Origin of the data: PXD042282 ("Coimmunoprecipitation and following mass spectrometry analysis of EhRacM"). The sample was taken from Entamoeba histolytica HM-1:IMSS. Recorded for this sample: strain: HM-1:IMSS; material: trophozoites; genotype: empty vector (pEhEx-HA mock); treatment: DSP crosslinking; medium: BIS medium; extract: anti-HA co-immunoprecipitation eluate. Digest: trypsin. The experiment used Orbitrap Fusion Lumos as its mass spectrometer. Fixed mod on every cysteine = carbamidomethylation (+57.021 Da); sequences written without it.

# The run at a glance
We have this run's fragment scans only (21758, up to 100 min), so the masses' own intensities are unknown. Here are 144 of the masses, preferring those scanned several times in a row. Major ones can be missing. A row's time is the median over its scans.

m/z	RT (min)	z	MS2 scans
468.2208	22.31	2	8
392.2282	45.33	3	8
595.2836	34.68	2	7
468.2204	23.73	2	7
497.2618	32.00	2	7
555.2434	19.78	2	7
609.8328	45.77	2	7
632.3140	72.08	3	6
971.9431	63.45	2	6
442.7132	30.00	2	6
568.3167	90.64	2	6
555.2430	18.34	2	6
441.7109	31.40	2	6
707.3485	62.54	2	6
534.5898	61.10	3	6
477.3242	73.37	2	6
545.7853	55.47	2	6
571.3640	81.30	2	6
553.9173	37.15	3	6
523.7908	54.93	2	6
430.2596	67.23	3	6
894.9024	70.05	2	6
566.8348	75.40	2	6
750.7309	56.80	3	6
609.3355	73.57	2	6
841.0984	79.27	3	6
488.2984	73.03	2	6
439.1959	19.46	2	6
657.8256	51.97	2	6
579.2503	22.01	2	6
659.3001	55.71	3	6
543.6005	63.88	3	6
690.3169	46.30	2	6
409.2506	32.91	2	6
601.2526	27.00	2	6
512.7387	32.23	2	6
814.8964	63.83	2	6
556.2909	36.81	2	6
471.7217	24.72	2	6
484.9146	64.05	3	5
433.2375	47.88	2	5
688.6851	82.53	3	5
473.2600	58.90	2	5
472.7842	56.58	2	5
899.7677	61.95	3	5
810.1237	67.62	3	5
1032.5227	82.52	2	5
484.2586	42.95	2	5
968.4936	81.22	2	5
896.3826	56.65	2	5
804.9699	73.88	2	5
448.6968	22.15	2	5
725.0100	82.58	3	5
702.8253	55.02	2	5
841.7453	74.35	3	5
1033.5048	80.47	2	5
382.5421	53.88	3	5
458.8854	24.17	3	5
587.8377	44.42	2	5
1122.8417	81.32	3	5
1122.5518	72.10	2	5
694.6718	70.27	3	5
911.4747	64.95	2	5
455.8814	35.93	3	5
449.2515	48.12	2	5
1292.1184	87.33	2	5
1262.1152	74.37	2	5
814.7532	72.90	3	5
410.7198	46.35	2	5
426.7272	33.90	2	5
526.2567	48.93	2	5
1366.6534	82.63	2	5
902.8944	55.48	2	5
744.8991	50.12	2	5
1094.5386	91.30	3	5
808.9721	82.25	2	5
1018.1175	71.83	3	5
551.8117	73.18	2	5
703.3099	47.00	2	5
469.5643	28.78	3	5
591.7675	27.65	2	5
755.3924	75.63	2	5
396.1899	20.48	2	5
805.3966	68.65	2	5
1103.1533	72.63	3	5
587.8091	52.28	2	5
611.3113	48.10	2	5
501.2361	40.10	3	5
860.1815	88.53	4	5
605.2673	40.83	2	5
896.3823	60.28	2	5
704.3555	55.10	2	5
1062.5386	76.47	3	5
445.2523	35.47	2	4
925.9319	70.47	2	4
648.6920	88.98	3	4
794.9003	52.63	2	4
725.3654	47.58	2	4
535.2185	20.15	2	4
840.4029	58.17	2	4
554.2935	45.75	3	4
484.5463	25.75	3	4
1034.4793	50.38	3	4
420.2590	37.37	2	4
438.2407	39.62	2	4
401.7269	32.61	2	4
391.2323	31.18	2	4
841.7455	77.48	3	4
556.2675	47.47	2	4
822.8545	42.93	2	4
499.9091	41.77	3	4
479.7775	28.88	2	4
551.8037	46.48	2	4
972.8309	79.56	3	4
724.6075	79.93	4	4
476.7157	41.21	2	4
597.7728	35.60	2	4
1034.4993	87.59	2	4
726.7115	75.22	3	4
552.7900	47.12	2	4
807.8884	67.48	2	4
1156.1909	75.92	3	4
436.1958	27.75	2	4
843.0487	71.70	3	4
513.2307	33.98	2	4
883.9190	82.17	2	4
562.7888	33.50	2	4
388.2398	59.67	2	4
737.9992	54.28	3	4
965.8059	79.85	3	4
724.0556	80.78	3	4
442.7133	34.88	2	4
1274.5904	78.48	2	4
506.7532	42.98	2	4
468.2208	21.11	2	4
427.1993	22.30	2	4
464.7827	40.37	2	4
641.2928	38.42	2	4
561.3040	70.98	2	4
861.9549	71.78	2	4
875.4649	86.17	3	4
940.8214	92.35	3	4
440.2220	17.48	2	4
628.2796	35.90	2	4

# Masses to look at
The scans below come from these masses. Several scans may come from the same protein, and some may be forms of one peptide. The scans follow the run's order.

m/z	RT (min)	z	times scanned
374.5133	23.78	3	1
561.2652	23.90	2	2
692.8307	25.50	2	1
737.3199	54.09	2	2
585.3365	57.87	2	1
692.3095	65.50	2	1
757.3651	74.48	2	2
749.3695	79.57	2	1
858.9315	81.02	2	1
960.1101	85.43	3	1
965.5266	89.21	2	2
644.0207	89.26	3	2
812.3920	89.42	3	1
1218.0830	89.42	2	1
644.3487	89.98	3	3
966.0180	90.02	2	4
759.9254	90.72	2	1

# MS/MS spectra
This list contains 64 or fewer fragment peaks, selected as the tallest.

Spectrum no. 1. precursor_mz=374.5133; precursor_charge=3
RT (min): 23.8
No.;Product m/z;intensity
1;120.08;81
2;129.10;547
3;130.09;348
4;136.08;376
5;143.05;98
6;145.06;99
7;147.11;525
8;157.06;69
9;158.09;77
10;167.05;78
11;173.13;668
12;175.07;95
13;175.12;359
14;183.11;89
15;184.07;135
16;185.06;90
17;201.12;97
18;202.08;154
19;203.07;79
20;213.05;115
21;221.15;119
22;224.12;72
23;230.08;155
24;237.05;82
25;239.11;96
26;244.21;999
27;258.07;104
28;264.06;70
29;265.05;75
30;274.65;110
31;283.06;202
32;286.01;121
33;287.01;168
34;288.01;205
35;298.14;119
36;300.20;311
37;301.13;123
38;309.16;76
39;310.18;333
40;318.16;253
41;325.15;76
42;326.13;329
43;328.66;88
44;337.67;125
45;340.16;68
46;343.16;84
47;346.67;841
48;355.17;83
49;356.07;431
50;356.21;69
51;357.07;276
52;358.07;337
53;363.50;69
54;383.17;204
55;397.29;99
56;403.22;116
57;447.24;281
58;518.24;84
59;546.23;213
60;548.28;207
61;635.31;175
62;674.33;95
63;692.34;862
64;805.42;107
Fragment annotation: y1 147.11, y2 310.18, y3 447.24, y3++ 224.12, y4 548.28, y4++ 274.65, y5 635.31, y5++ 318.16, y6 692.34, y6++ 346.67, y7 805.42, y7++ 403.22, b2 230.08, y1-H2O 129.10, y1-NH3 130.09, y5-H2O++ 309.16, y6-H2O 674.33, y6-H2O++ 337.67, b2-NH3 213.05, a2 202.08, internal GS 145.06, internal SL-CO 173.13, internal DS-CO 175.07, internal SL-H2O 183.11, internal DS-H2O 185.06, internal SL 201.12, internal DS 203.07, internal TH 239.11, internal HY 301.13, internal GSTH 383.17, Y immonium 136.08
Assignment: NDSLGSTHYK
Match probability: 0.99
Next best: none in contention

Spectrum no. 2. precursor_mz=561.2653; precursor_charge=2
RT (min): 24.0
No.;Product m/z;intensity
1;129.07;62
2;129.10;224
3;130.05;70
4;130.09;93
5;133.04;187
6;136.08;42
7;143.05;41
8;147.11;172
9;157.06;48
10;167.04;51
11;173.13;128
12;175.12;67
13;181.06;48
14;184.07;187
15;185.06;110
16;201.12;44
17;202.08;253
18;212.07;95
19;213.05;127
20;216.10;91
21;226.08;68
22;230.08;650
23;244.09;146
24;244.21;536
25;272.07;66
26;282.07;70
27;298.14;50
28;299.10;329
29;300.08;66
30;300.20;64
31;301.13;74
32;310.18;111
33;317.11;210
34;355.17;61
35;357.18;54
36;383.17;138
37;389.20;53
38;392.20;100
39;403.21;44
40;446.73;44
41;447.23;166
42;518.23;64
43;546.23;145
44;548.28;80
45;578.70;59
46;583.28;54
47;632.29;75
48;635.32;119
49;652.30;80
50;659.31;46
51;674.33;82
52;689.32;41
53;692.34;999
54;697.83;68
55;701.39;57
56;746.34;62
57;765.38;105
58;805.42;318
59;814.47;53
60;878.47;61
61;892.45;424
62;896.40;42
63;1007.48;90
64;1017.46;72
Same neutral mass as scan 1, at another charge and at about the same time. Shared peaks include scan 1's y1, y2, y3, y4, y5, y6, y7 and y7++.
Fragment annotation: y1 147.11, y2 310.18, y3 447.23, y4 548.28, y5 635.32, y6 692.34, y7 805.42, y7++ 403.21, y8 892.45, y8++ 446.73, y9 1007.48, b2 230.08, b3 317.11, y1-H2O 129.10, y1-NH3 130.09, y6-H2O 674.33, b2-H2O 212.07, b2-NH3 213.05, b3-H2O 299.10, b3-NH3 300.08, a2 202.08, internal SL-CO 173.13, internal SL 201.12, internal HY 301.13, internal GSTH 383.17, Y immonium 136.08
Assignment: NDSLGSTHYK
Match probability: 0.99
Next best: none in contention

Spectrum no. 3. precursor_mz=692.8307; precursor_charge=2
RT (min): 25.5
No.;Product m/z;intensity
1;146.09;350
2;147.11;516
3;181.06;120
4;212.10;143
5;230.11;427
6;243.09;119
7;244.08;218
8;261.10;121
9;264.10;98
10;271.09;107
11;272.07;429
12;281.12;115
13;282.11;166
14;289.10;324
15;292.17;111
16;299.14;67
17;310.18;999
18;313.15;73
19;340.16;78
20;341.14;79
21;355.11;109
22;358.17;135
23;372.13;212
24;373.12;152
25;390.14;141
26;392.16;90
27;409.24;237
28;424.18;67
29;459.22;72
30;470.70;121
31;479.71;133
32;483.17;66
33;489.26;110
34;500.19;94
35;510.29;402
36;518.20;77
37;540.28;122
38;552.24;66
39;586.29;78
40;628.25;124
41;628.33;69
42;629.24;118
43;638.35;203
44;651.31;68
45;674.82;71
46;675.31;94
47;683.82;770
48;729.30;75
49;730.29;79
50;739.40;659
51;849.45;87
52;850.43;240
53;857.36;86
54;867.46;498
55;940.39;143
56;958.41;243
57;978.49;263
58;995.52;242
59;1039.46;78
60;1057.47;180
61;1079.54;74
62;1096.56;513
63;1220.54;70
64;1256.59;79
Fragment annotation: y1 147.11, y2 310.18, y3 409.24, y4 510.29, y5 638.35, y6 739.40, y7 867.46, y8 995.52, y9 1096.56, y10 1256.59, b2 289.10, b3 390.14, b4 518.20, y2-H2O 292.17, y7-H2O 849.45, y7-NH3 850.43, y8-NH3 978.49, y8-H2O++ 489.26, y9-NH3 1079.54, y9-NH3++ 540.28, b2-H2O 271.09, b2-NH3 272.07, b3-H2O 372.13, b3-NH3 373.12, b4-H2O 500.19, b5-H2O 628.25, b5-NH3 629.24, b6-H2O 729.30, b6-NH3 730.29, b7-H2O 857.36, b8-H2O 958.41, b9-H2O 1057.47, b10-H2O 1220.54, a2 261.10, precursor-H2O++ 683.82, internal TQ-H2O 212.10, internal TQ 230.11, internal TQQ-H2O 340.16, internal TQQ 358.17, internal TQQT 459.22
Assignment: QCTQQTQTVYK
Match probability: 0.99
Next best: none in contention

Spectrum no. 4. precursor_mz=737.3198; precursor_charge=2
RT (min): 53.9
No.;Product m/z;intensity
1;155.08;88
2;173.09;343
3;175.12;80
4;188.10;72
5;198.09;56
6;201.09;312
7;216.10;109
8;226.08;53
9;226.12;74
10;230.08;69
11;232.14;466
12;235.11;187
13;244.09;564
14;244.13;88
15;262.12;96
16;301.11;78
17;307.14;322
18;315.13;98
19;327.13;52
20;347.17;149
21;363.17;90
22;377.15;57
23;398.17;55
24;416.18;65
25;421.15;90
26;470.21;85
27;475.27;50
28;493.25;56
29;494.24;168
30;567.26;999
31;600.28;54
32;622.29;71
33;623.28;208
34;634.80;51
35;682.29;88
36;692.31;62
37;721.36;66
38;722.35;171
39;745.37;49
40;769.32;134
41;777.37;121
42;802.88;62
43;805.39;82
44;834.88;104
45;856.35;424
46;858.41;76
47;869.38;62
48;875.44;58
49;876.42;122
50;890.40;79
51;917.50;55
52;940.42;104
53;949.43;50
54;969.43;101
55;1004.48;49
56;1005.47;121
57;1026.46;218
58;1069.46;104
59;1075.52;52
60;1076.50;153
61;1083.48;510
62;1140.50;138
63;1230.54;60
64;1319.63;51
Fragment annotation: y2 307.14, y3 470.21, y4 567.26, y5 682.29, y6 769.32, y7 856.35, y8 969.43, y9 1026.46, y10 1083.48, y11 1230.54, b3 244.09, b3-H2O 226.08, b7-H2O 600.28, a3 216.10, internal FGG 262.12, internal DFGG 377.15, internal PYC 421.15
Assignment: GADFGGLSSDPYCK
Match probability: 0.99
Next best: none in contention
Another precursor seems to contribute: AENTQDGIDKAEAM(ox)VEFNGR [z=3] - y1 175.12, b2 201.09, y2 232.14, b3 315.13, b4 416.18, y4 493.25, y5 622.29, y6 721.36

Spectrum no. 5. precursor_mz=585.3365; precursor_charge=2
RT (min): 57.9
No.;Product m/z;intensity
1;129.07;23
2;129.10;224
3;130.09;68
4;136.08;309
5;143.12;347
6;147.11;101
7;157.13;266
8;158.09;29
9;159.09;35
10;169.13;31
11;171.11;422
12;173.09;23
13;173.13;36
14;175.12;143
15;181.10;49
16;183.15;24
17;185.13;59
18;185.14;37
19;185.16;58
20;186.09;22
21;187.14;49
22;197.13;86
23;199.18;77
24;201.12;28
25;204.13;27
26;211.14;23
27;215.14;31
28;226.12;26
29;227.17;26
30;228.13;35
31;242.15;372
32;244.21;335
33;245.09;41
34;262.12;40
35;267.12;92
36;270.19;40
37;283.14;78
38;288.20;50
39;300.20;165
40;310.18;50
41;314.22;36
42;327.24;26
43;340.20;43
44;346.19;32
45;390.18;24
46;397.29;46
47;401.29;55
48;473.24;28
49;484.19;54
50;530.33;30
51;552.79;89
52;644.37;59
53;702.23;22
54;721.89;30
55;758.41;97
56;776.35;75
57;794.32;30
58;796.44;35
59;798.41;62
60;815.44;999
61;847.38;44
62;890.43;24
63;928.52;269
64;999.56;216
Fragment annotation: y1 175.12, y2 288.20, y3 401.29, y4 530.33, y5 644.37, y6 758.41, y7 815.44, y8 928.52, y9 999.56, b2 171.11, b3 242.15, y1-NH3 158.09, y2-H2O 270.19, y7-NH3 798.41, a2 143.12, internal LA-CO 157.13, internal LA 185.13, internal II-CO 199.18, internal II 227.17
Assignment: GLAIGNNEIIR
Match probability: 0.99
Next best: none in contention

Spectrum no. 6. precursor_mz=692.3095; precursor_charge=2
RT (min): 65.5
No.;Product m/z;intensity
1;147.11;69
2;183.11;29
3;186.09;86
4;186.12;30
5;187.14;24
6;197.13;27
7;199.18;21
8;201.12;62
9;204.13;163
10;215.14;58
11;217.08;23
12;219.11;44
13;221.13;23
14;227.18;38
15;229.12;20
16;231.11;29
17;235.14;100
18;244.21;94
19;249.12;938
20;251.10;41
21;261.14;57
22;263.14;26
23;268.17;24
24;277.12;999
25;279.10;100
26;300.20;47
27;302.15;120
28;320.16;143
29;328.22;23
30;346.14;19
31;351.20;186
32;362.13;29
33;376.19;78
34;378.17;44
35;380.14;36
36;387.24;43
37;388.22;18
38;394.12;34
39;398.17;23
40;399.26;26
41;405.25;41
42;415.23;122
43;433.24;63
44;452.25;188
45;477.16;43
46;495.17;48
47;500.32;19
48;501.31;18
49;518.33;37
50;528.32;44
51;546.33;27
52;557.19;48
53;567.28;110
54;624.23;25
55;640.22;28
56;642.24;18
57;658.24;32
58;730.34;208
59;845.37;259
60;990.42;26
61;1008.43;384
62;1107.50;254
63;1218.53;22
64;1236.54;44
Fragment annotation: y1 147.11, y2 204.13, y3 351.20, y4 452.25, y5 567.28, y6 730.34, y7 845.37, y8 1008.43, y9 1107.50, y10 1236.54, b2 277.12, b3 376.19, y2-H2O 186.12, y8-H2O 990.42, y10-H2O 1218.53, a2 249.12, internal EV-CO 201.12, internal DT 217.08, internal EV 229.12, internal VY-CO 235.14, internal YD-CO 251.10, internal VY 263.14, internal YD 279.10, internal YDT-H2O 362.13, internal VYD 378.17, internal YDT 380.14, internal DYD 394.12, internal DYDT 495.17, internal YDYD 557.19
Assignment: FEVYDYDTFGK
Match probability: 0.99
Next best: none in contention

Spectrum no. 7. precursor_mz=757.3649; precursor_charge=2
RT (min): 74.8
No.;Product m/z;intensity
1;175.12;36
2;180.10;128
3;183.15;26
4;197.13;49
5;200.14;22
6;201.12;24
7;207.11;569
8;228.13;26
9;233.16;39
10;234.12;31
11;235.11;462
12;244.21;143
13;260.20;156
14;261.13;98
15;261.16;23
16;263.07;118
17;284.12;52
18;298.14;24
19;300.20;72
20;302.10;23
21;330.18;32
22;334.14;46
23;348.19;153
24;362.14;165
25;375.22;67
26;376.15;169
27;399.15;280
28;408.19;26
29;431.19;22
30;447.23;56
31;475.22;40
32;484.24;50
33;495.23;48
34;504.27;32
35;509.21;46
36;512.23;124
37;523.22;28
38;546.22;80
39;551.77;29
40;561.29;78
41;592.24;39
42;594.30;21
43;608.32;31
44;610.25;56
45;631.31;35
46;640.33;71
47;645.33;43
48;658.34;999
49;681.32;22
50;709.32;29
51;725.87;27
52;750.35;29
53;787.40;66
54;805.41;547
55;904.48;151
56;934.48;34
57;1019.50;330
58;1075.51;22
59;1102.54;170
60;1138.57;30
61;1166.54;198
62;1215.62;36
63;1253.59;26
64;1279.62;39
Fragment annotation: y2 260.20, y3 375.22, y4 504.27, y5 561.29, y6 658.34, y7 805.41, y8 904.48, y9 1019.50, y10 1166.54, y11 1279.62, b2 235.11, b3 348.19, b4 495.23, b5 610.25, b6 709.32, y6-H2O 640.33, y7-H2O 787.40, y10-CH4SO 1102.54, y11-CH4SO 1215.62, y11-H2O++ 631.31, b3-H2O 330.18, b5-H2O 592.24, b10-CH4SO 1075.51, a2 207.11, a6 681.32, internal FI-CO 233.16, internal IM(ox) 261.13, internal FI 261.16, internal M(ox)D 263.07, internal PGE 284.12, internal GED 302.10, internal M(ox)DV 362.14, internal IM(ox)D 376.15, internal PGED 399.15, internal FIM(ox) 408.19, internal FPGE 431.19, internal IM(ox)DV 475.22, internal M(ox)DVF 509.21, internal PGEDI 512.23, internal FIM(ox)D 523.22
Assignment: SFIM(ox)DVFPGEDIK
Match probability: 0.99
Next best: none in contention

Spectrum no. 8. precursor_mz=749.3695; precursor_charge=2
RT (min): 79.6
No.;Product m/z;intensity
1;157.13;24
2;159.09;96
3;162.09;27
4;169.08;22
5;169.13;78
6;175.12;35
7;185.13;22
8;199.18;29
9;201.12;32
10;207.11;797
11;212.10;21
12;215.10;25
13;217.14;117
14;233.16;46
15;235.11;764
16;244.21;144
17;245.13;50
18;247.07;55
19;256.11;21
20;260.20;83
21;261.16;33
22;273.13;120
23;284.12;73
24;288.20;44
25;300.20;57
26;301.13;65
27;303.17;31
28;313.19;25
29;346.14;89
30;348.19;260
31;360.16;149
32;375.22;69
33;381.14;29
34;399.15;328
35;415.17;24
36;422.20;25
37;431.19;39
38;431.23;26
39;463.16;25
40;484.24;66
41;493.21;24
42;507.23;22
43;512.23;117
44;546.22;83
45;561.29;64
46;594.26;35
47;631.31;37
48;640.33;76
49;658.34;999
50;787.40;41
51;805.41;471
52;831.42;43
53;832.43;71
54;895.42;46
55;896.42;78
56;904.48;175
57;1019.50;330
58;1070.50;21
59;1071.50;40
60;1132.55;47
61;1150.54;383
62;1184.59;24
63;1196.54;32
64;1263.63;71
Compared with scan 7, this peptide measures about 15.99 Da lighter. Shared peaks include that scan's b3, y2, y3, y5, y6, y7, y8 and y9. Shifted by that mass: scan 7's b5 to 594.26, y10 to 1150.54, y11 to 1263.63.
Fragment annotation: y2 260.20, y3 375.22, y5 561.29, y6 658.34, y7 805.41, y8 904.48, y9 1019.50, y10 1150.54, y11 1263.63, b2 235.11, b3 348.19, b5 594.26, y6-H2O 640.33, y7-H2O 787.40, a2 207.11, internal DV 215.10, internal IM-CO 217.14, internal FI-CO 233.16, internal IM 245.13, internal MD 247.07, internal FI 261.16, internal PGE 284.12, internal MDV 346.14, internal IMD 360.16, internal PGED 399.15, internal FPGE 431.19, internal MDVF 493.21, internal FIMD 507.23, internal PGEDI 512.23
Assignment: SFIMDVFPGEDIK
Match probability: 0.99
Next best: none in contention

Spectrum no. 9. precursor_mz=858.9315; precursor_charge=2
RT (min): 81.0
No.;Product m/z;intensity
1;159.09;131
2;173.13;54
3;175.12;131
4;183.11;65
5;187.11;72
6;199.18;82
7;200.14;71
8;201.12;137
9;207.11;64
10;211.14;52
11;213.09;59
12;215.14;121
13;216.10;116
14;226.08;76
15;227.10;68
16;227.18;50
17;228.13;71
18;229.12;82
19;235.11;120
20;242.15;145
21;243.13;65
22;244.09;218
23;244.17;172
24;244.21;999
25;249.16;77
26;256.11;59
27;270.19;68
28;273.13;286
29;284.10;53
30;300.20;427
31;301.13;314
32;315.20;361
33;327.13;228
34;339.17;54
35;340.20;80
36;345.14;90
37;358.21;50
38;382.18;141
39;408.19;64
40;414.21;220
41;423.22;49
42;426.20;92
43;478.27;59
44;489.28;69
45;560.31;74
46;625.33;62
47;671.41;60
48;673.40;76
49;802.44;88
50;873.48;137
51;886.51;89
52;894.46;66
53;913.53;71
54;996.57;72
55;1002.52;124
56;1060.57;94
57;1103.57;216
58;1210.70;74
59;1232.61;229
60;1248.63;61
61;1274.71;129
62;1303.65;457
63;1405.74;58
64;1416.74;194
Fragment annotation: y1 175.12, y5 489.28, y6 560.31, y7 673.40, y8 802.44, y9 873.48, y10 1002.52, y11 1103.57, y12 1232.61, y13 1303.65, y14 1416.74, b2 301.13, b3 414.21, b2-NH3 284.10, a2 273.13, internal AGS 216.10, internal IAG 242.15, W immonium 159.09
Assignment: NWLAETEAEIAGSAVR
Match probability: 0.99
Next best: none in contention

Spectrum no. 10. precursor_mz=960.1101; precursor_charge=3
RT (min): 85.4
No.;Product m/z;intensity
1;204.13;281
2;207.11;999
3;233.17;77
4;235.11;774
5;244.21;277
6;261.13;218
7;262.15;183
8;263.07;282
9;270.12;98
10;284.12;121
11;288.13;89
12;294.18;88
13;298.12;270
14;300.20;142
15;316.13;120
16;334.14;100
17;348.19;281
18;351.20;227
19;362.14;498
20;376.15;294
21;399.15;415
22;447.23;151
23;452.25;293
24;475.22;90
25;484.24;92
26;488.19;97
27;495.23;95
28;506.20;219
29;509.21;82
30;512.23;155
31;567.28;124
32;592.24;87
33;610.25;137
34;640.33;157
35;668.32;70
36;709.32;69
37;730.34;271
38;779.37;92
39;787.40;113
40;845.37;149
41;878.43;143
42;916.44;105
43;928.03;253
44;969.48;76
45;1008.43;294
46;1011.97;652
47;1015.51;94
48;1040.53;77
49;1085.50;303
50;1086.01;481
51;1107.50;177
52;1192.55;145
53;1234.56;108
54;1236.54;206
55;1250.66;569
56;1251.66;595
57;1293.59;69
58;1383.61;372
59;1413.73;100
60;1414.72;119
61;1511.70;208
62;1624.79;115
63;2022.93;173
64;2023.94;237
Against scan 7, the neutral mass is about 1364.59 Da heavier. Shared peaks include that scan's b2, b3, b4, b5 and b6. Shifted by that mass: that scan's y2 to 1624.79 (y13 here), y6 to 2022.93 (y17 here).
Fragment annotation: y2 204.13, y3 351.20, y4 452.25, y5 567.28, y6 730.34, y7 845.37, y8 1008.43, y9 1107.50, y10 1236.54, y11 1383.61, y12 1511.70, y13 1624.79, y17 2022.93, y17++ 1011.97, y18++ 1085.50, y20++ 1192.55, b2 235.11, b3 348.19, b4 495.23, b5 610.25, b6 709.32, b5-H2O 592.24, a2 207.11, internal IM(ox) 261.13, internal M(ox)D 263.07, internal PGE 284.12, internal M(ox)DV 362.14, internal IM(ox)D 376.15, internal PGED 399.15, internal IM(ox)DV 475.22, internal M(ox)DVF 509.21, internal PGEDI 512.23, internal PGEDIK 640.33, y18++ M+1 1086.01, y17 M+1 2023.94
Assignment: SFIM(ox)DVFPGEDIKFEVYDYDTFGK
Match probability: 0.99
Next best: none in contention

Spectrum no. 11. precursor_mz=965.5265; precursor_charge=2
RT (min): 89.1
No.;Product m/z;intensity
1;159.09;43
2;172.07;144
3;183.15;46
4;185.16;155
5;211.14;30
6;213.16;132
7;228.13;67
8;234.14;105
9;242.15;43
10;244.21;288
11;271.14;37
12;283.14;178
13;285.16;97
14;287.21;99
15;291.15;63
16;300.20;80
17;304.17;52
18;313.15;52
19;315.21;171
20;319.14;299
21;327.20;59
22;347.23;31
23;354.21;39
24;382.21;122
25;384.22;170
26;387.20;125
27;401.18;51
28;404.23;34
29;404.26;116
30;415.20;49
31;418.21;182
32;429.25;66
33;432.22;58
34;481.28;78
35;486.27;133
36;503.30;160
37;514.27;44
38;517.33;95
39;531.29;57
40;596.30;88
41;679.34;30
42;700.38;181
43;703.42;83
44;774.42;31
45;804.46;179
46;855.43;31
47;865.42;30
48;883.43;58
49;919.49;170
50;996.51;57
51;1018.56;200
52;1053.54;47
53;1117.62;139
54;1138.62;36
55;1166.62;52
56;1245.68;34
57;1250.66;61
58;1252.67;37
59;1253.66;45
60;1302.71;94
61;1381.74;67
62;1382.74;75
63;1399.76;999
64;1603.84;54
Fragment annotation: y2 234.14, y3 347.23, y5 517.33, y6 703.42, y7 804.46, y8 919.49, y9 1018.56, y10 1117.62, y11 1245.68, y12 1302.71, y13 1399.76, y13++ 700.38, y15 1603.84, b2 213.16, b3 327.20, b4 384.22, b5 531.29, y13-H2O 1381.74, y13-NH3 1382.74, b5-NH3 514.27, a2 185.16, a5 503.30, internal NG 172.07, internal LN 228.13, internal PGQ 283.14, internal LNG 285.16, internal NGF 319.14, internal PGQV 382.21, internal LNGF 432.22, internal PGQVV 481.28, internal PGQVVD 596.30, W immonium 159.09
Assignment: VLNGFPGQVVDTWLGLSK
Match probability: 0.99
Next best: none in contention

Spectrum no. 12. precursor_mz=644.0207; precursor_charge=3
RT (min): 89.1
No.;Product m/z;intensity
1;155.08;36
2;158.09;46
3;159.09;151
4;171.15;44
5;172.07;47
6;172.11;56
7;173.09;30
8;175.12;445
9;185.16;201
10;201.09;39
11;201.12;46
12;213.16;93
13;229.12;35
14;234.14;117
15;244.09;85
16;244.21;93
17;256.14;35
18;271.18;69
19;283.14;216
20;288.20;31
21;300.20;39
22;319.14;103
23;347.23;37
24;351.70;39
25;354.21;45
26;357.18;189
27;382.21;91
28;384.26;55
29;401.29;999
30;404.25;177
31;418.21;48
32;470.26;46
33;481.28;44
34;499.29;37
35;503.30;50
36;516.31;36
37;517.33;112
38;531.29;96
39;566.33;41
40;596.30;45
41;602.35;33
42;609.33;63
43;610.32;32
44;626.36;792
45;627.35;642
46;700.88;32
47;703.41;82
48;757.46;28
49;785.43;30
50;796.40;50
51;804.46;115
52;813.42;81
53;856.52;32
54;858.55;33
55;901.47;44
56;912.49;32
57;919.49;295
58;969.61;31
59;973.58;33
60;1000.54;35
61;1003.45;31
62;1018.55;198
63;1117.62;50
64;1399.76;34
The same neutral mass as scan 11, in a different charge state and at about the same time. Shared peaks include scan 11's y3, y5, y6, y7, y8, y9, y10 and y13.
Fragment annotation: y2 234.14, y3 347.23, y4 404.25, y5 517.33, y6 703.41, y7 804.46, y8 919.49, y9 1018.55, y10 1117.62, y13 1399.76, b2 213.16, b5 531.29, b8 813.42, b9 912.49, y8-H2O 901.47, y9-H2O 1000.54, b8-NH3 796.40, a2 185.16, a5 503.30, a8 785.43, internal PGQ 283.14, internal NGF 319.14, internal PGQV 382.21, internal PGQVV 481.28, internal PGQVVD 596.30, W immonium 159.09
Assignment: VLNGFPGQVVDTWLGLSK
Match probability: 0.99
Next best: none in contention

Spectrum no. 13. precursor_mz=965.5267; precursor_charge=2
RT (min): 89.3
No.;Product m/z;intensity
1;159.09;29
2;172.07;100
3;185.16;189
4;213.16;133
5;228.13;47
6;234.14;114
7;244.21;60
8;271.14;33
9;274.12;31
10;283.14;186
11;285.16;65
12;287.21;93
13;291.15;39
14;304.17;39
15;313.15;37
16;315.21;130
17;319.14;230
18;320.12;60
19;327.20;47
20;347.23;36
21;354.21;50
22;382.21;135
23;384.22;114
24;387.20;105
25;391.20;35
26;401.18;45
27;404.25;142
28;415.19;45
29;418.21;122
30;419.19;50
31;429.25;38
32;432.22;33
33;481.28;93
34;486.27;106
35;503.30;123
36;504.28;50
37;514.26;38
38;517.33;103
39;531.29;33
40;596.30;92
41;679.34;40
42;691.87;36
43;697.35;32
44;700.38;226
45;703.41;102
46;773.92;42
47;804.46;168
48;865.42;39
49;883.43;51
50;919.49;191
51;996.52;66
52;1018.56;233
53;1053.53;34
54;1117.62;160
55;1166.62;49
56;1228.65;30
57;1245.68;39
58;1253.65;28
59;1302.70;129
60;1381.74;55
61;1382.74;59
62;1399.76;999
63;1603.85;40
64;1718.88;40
The same precursor as scan 11 and at about the same time. Shared peaks include that scan's y8, y9, y10, y11, y12, y13, y13++ and y15.
Fragment annotation: y2 234.14, y3 347.23, y4 404.25, y5 517.33, y6 703.41, y7 804.46, y8 919.49, y9 1018.56, y10 1117.62, y11 1245.68, y12 1302.70, y13 1399.76, y13++ 700.38, y14++ 773.92, y15 1603.85, b2 213.16, b3 327.20, b4 384.22, b5 531.29, y11-NH3 1228.65, y13-H2O 1381.74, y13-NH3 1382.74, y13-NH3++ 691.87, b5-NH3 514.26, a2 185.16, a5 503.30, internal NG 172.07, internal LN 228.13, internal PGQ 283.14, internal LNG 285.16, internal NGF 319.14, internal PGQV 382.21, internal LNGF 432.22, internal PGQVV 481.28, internal PGQVVD 596.30, W immonium 159.09
Assignment: VLNGFPGQVVDTWLGLSK
Match probability: 0.99
Next best: none in contention

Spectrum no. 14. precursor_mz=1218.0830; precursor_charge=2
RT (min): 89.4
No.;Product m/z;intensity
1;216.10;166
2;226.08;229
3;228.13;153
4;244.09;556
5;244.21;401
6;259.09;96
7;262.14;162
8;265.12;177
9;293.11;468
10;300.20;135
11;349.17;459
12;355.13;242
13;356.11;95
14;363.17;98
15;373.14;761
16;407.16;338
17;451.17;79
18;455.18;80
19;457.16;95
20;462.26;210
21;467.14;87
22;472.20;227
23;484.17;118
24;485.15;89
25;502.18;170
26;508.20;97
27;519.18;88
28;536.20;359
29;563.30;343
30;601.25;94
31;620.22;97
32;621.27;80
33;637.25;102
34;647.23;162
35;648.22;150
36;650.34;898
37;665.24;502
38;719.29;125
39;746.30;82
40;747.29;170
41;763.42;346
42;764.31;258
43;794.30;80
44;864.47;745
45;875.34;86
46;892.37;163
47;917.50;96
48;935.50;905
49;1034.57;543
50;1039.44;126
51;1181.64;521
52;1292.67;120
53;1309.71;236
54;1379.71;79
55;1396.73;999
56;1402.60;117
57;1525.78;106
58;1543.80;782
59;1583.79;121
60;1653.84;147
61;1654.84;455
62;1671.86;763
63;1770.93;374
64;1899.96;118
Fragment annotation: y2 262.14, y3 349.17, y4 462.26, y5 563.30, y6 650.34, y7 763.42, y8 864.47, y9 935.50, y10 1034.57, y11 1181.64, y12 1309.71, y13 1396.73, y14 1543.80, y15 1671.86, y16 1770.93, y17 1899.96, b2 293.11, b3 407.16, b4 536.20, b5 665.24, b6 764.31, b7 892.37, b8 1039.44, y9-H2O 917.50, y12-NH3 1292.67, y13-NH3 1379.71, y14-H2O 1525.78, y15-H2O 1653.84, y15-NH3 1654.84, b4-NH3 519.18, b5-H2O 647.23, b5-NH3 648.22, b6-H2O 746.30, b6-NH3 747.29, b7-NH3 875.34, a2 265.12, a4 508.20, a5 637.25, internal SQ 216.10, internal EN-H2O 226.08, internal VQ 228.13, internal EN 244.09, internal EE 259.09, internal ENE-H2O 355.13, internal QFS 363.17, internal ENE 373.14, internal NEEV 472.20, internal ENEE 502.18
Assignment: YENEEVQFSQFVATLSTLSDK
Match probability: 0.99
Next best: none in contention

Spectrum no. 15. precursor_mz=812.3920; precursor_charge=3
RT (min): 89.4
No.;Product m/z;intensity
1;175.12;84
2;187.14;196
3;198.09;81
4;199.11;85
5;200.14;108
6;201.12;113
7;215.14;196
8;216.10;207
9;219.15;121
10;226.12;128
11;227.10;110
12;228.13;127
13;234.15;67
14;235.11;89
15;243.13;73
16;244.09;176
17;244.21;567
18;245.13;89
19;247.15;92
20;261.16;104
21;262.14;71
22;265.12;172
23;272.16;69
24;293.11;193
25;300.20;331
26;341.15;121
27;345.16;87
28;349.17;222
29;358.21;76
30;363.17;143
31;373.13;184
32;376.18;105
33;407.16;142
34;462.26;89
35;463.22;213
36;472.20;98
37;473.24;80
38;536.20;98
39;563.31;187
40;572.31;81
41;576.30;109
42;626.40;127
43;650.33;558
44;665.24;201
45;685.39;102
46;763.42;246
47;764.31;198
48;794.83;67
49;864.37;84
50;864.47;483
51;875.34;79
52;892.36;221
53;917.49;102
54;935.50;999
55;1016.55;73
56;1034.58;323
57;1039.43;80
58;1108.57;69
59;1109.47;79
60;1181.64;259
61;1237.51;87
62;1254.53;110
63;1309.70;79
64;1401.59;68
Same neutral mass as scan 14, at another charge and at about the same time. The peaks in common include scan 14's y5, y6, y7, y8, y9, y10, y11 and y12.
Fragment annotation: y2 262.14, y3 349.17, y4 462.26, y5 563.31, y6 650.33, y7 763.42, y8 864.47, y9 935.50, y10 1034.58, y11 1181.64, y12 1309.70, b2 293.11, b3 407.16, b4 536.20, b5 665.24, b6 764.31, b7 892.36, b8 1039.43, b10 1254.53, b11 1401.59, y9-H2O 917.49, y10-H2O 1016.55, b7-NH3 875.34, b10-NH3 1237.51, a2 265.12, a7 864.37, internal TL-CO 187.14, internal SQ-H2O 198.09, internal VQ-CO 200.14, internal LS 201.12, internal TL 215.14, internal SQ 216.10, internal FV-CO 219.15, internal VQ 228.13, internal FS 235.11, internal EN 244.09, internal FV 247.15, internal VAT 272.16, internal QFS-H2O 345.16, internal QFS 363.17, internal ENE 373.13, internal NEEV 472.20
Assignment: YENEEVQFSQFVATLSTLSDK
Match probability: 0.99
Next best: none in contention

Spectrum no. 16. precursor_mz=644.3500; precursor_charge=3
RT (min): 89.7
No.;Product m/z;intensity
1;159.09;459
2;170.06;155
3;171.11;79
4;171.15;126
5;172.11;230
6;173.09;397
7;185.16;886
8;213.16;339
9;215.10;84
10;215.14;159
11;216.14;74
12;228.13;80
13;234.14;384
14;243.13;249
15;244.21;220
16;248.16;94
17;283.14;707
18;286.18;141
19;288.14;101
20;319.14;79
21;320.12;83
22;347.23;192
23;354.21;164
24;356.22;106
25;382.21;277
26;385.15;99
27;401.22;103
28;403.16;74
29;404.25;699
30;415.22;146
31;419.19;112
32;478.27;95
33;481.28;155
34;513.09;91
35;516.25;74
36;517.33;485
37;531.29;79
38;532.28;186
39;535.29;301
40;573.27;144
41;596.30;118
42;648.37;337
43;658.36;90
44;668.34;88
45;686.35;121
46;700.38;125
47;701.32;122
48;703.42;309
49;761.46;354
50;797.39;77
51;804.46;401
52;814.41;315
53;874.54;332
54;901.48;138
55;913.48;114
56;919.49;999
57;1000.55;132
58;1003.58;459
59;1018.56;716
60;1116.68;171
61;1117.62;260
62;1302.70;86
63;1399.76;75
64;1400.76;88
Against scan 12, the neutral mass is about 0.99 Da heavier. The peaks in common include that scan's y4, y5, y6, y7, y8, y9, y10 and y13. Moved by the same mass: scan 12's b5 to 532.28, b8 to 814.41, b9 to 913.48.
Fragment annotation: y2 234.14, y3 347.23, y4 404.25, y5 517.33, y6 703.42, y7 804.46, y8 919.49, y9 1018.56, y10 1117.62, y12 1302.70, y13 1399.76, y13++ 700.38, y15+++ 535.29, b2 213.16, b5 532.28, b7 686.35, b8 814.41, b9 913.48, y2-H2O 216.14, y8-H2O 901.48, y9-H2O 1000.55, b7-H2O 668.34, b8-NH3 797.39, a2 185.16, a7 658.36, internal LG 171.11, internal VD 215.10, internal QV 228.13, internal PGQ 283.14, internal TW 288.14, internal N(deam)GF 320.12, internal PGQV 382.21, internal DTW-H2O 385.15, internal TWL 401.22, internal DTW 403.16, internal VVDT 415.22, internal PGQVV 481.28, internal DTWL 516.25, internal PGQVVD 596.30, W immonium 159.09, y13 M+1 1400.76
Assignment: VLN(deam)GFPGQVVDTWLGLSK
Match probability: 0.95
Next best: none in contention

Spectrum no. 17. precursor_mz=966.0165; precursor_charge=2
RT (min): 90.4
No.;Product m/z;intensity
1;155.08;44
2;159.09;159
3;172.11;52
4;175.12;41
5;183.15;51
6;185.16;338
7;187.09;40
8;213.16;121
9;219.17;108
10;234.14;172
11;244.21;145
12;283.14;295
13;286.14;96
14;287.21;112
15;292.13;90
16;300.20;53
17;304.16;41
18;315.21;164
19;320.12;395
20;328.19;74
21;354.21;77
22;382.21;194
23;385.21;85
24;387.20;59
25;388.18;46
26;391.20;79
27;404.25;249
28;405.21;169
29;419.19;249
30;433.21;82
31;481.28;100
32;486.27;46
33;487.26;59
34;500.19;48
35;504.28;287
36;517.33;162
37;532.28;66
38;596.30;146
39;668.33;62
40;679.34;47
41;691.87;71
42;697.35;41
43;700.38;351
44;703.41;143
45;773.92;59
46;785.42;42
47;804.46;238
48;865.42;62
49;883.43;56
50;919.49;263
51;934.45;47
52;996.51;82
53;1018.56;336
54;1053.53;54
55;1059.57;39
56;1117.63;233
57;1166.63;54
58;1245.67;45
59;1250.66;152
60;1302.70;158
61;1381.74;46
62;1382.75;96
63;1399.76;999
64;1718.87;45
Same neutral mass as scan 16, in a different charge state. The peaks in common include that scan's y6, y7, y8, y9, y10, y12, y13 and y13++.
Fragment annotation: y2 234.14, y4 404.25, y5 517.33, y6 703.41, y7 804.46, y8 919.49, y9 1018.56, y10 1117.63, y11 1245.67, y12 1302.70, y13 1399.76, y13++ 700.38, y14++ 773.92, y16 1718.87, b2 213.16, b3 328.19, b4 385.21, b5 532.28, y13-H2O 1381.74, y13-NH3++ 691.87, a2 185.16, a5 504.28, internal PG 155.08, internal PGQ 283.14, internal LN(deam)G 286.14, internal N(deam)GF 320.12, internal PGQV 382.21, internal LN(deam)GF 433.21, internal PGQVV 481.28, internal PGQVVD 596.30, W immonium 159.09
Assignment: VLN(deam)GFPGQVVDTWLGLSK
Match probability: 0.99
Next best: none in contention

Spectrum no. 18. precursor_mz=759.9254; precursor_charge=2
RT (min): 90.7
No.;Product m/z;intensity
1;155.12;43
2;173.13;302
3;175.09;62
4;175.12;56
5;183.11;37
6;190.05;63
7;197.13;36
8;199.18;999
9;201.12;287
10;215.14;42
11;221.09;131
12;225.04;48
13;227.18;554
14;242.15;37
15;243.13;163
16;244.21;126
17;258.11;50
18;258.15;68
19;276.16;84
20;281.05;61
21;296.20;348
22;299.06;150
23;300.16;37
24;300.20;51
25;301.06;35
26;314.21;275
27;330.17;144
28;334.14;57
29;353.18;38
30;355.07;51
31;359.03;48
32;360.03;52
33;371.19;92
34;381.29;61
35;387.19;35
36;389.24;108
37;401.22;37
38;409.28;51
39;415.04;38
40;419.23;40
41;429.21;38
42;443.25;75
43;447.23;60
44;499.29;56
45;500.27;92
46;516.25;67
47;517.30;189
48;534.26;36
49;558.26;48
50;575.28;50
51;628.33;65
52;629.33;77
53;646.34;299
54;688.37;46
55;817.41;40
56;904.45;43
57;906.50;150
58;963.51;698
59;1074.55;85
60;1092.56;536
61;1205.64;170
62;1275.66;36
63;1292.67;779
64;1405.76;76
Fragment annotation: y2 276.16, y3 389.24, y4 517.30, y5 646.34, y7 906.50, y8 963.51, y9 1092.56, y10 1205.64, y11 1292.67, y12 1405.76, b2 227.18, b3 314.21, y2-H2O 258.15, y4-H2O 499.29, y4-NH3 500.27, y5-H2O 628.33, y9-H2O 1074.55, b3-H2O 296.20, b4-H2O 409.28, a2 199.18, internal LS-CO 173.13, internal LS-H2O 183.11, internal LS 201.12, internal LE-CO 215.14, internal QL 242.15, internal LE 243.13, internal EQ 258.11, internal LEG 300.16, internal SLE 330.17, internal EGF 334.14, internal IEQ-H2O 353.18, internal IEQ 371.19, internal SLEG 387.19, internal LSLE 443.25, internal LEGF 447.23
Assignment: ILSLEGFIEQLEK
Match probability: 0.99
Next best: none in contention

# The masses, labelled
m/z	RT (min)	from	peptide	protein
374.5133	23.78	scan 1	NDSLGSTHYK	C2 domain containing protein (C4LWM0)
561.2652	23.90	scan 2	NDSLGSTHYK	C2 domain containing protein (C4LWM0)
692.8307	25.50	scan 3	QCTQQTQTVYK	C2 domain containing protein (C4LWM0)
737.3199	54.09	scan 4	GADFGGLSSDPYCK	C2 domain containing protein (C4LWM0)
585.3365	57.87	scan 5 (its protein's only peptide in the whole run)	GLAIGNNEIIR	Ubiquitin carboxyl-terminal hydrolase (C4M3M3) (rests on one peptide)
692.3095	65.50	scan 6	FEVYDYDTFGK	C2 domain containing protein (C4LWM0)
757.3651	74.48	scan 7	SFIM(ox)DVFPGEDIK	C2 domain containing protein (C4LWM0)
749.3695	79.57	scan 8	SFIMDVFPGEDIK	C2 domain containing protein (C4LWM0)
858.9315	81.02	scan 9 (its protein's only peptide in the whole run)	NWLAETEAEIAGSAVR	Rab family GTPase (A0A8U0WPW6) (rests on one peptide)
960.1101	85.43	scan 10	SFIM(ox)DVFPGEDIKFEVYDYDTFGK	C2 domain containing protein (C4LWM0)
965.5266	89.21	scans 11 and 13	VLNGFPGQVVDTWLGLSK	C2 domain containing protein (C4LWM0)
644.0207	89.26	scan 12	VLNGFPGQVVDTWLGLSK	C2 domain containing protein (C4LWM0)
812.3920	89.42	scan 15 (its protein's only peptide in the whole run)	YENEEVQFSQFVATLSTLSDK	Calcineurin B subunit, putative (C4MBI6) (rests on one peptide)
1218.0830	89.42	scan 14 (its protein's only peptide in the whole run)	YENEEVQFSQFVATLSTLSDK	Calcineurin B subunit, putative (C4MBI6) (rests on one peptide)
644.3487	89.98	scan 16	VLN(deam)GFPGQVVDTWLGLSK	C2 domain containing protein (C4LWM0)
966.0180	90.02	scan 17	VLN(deam)GFPGQVVDTWLGLSK	C2 domain containing protein (C4LWM0)
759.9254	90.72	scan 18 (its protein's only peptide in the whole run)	ILSLEGFIEQLEK	Histone acetyltransferase type B catalytic subunit (C4LXL7) (rests on one peptide)

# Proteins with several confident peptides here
- Scans 1, 2, 3, 4, 6, 7, 8, 10, 11, 12, 13, 16 and 17: 7 peptides of C2 domain containing protein (EHI_069320, C4LWM0). These scans cover residues 15-28, 33-43 and 52-103 of its 188 residues.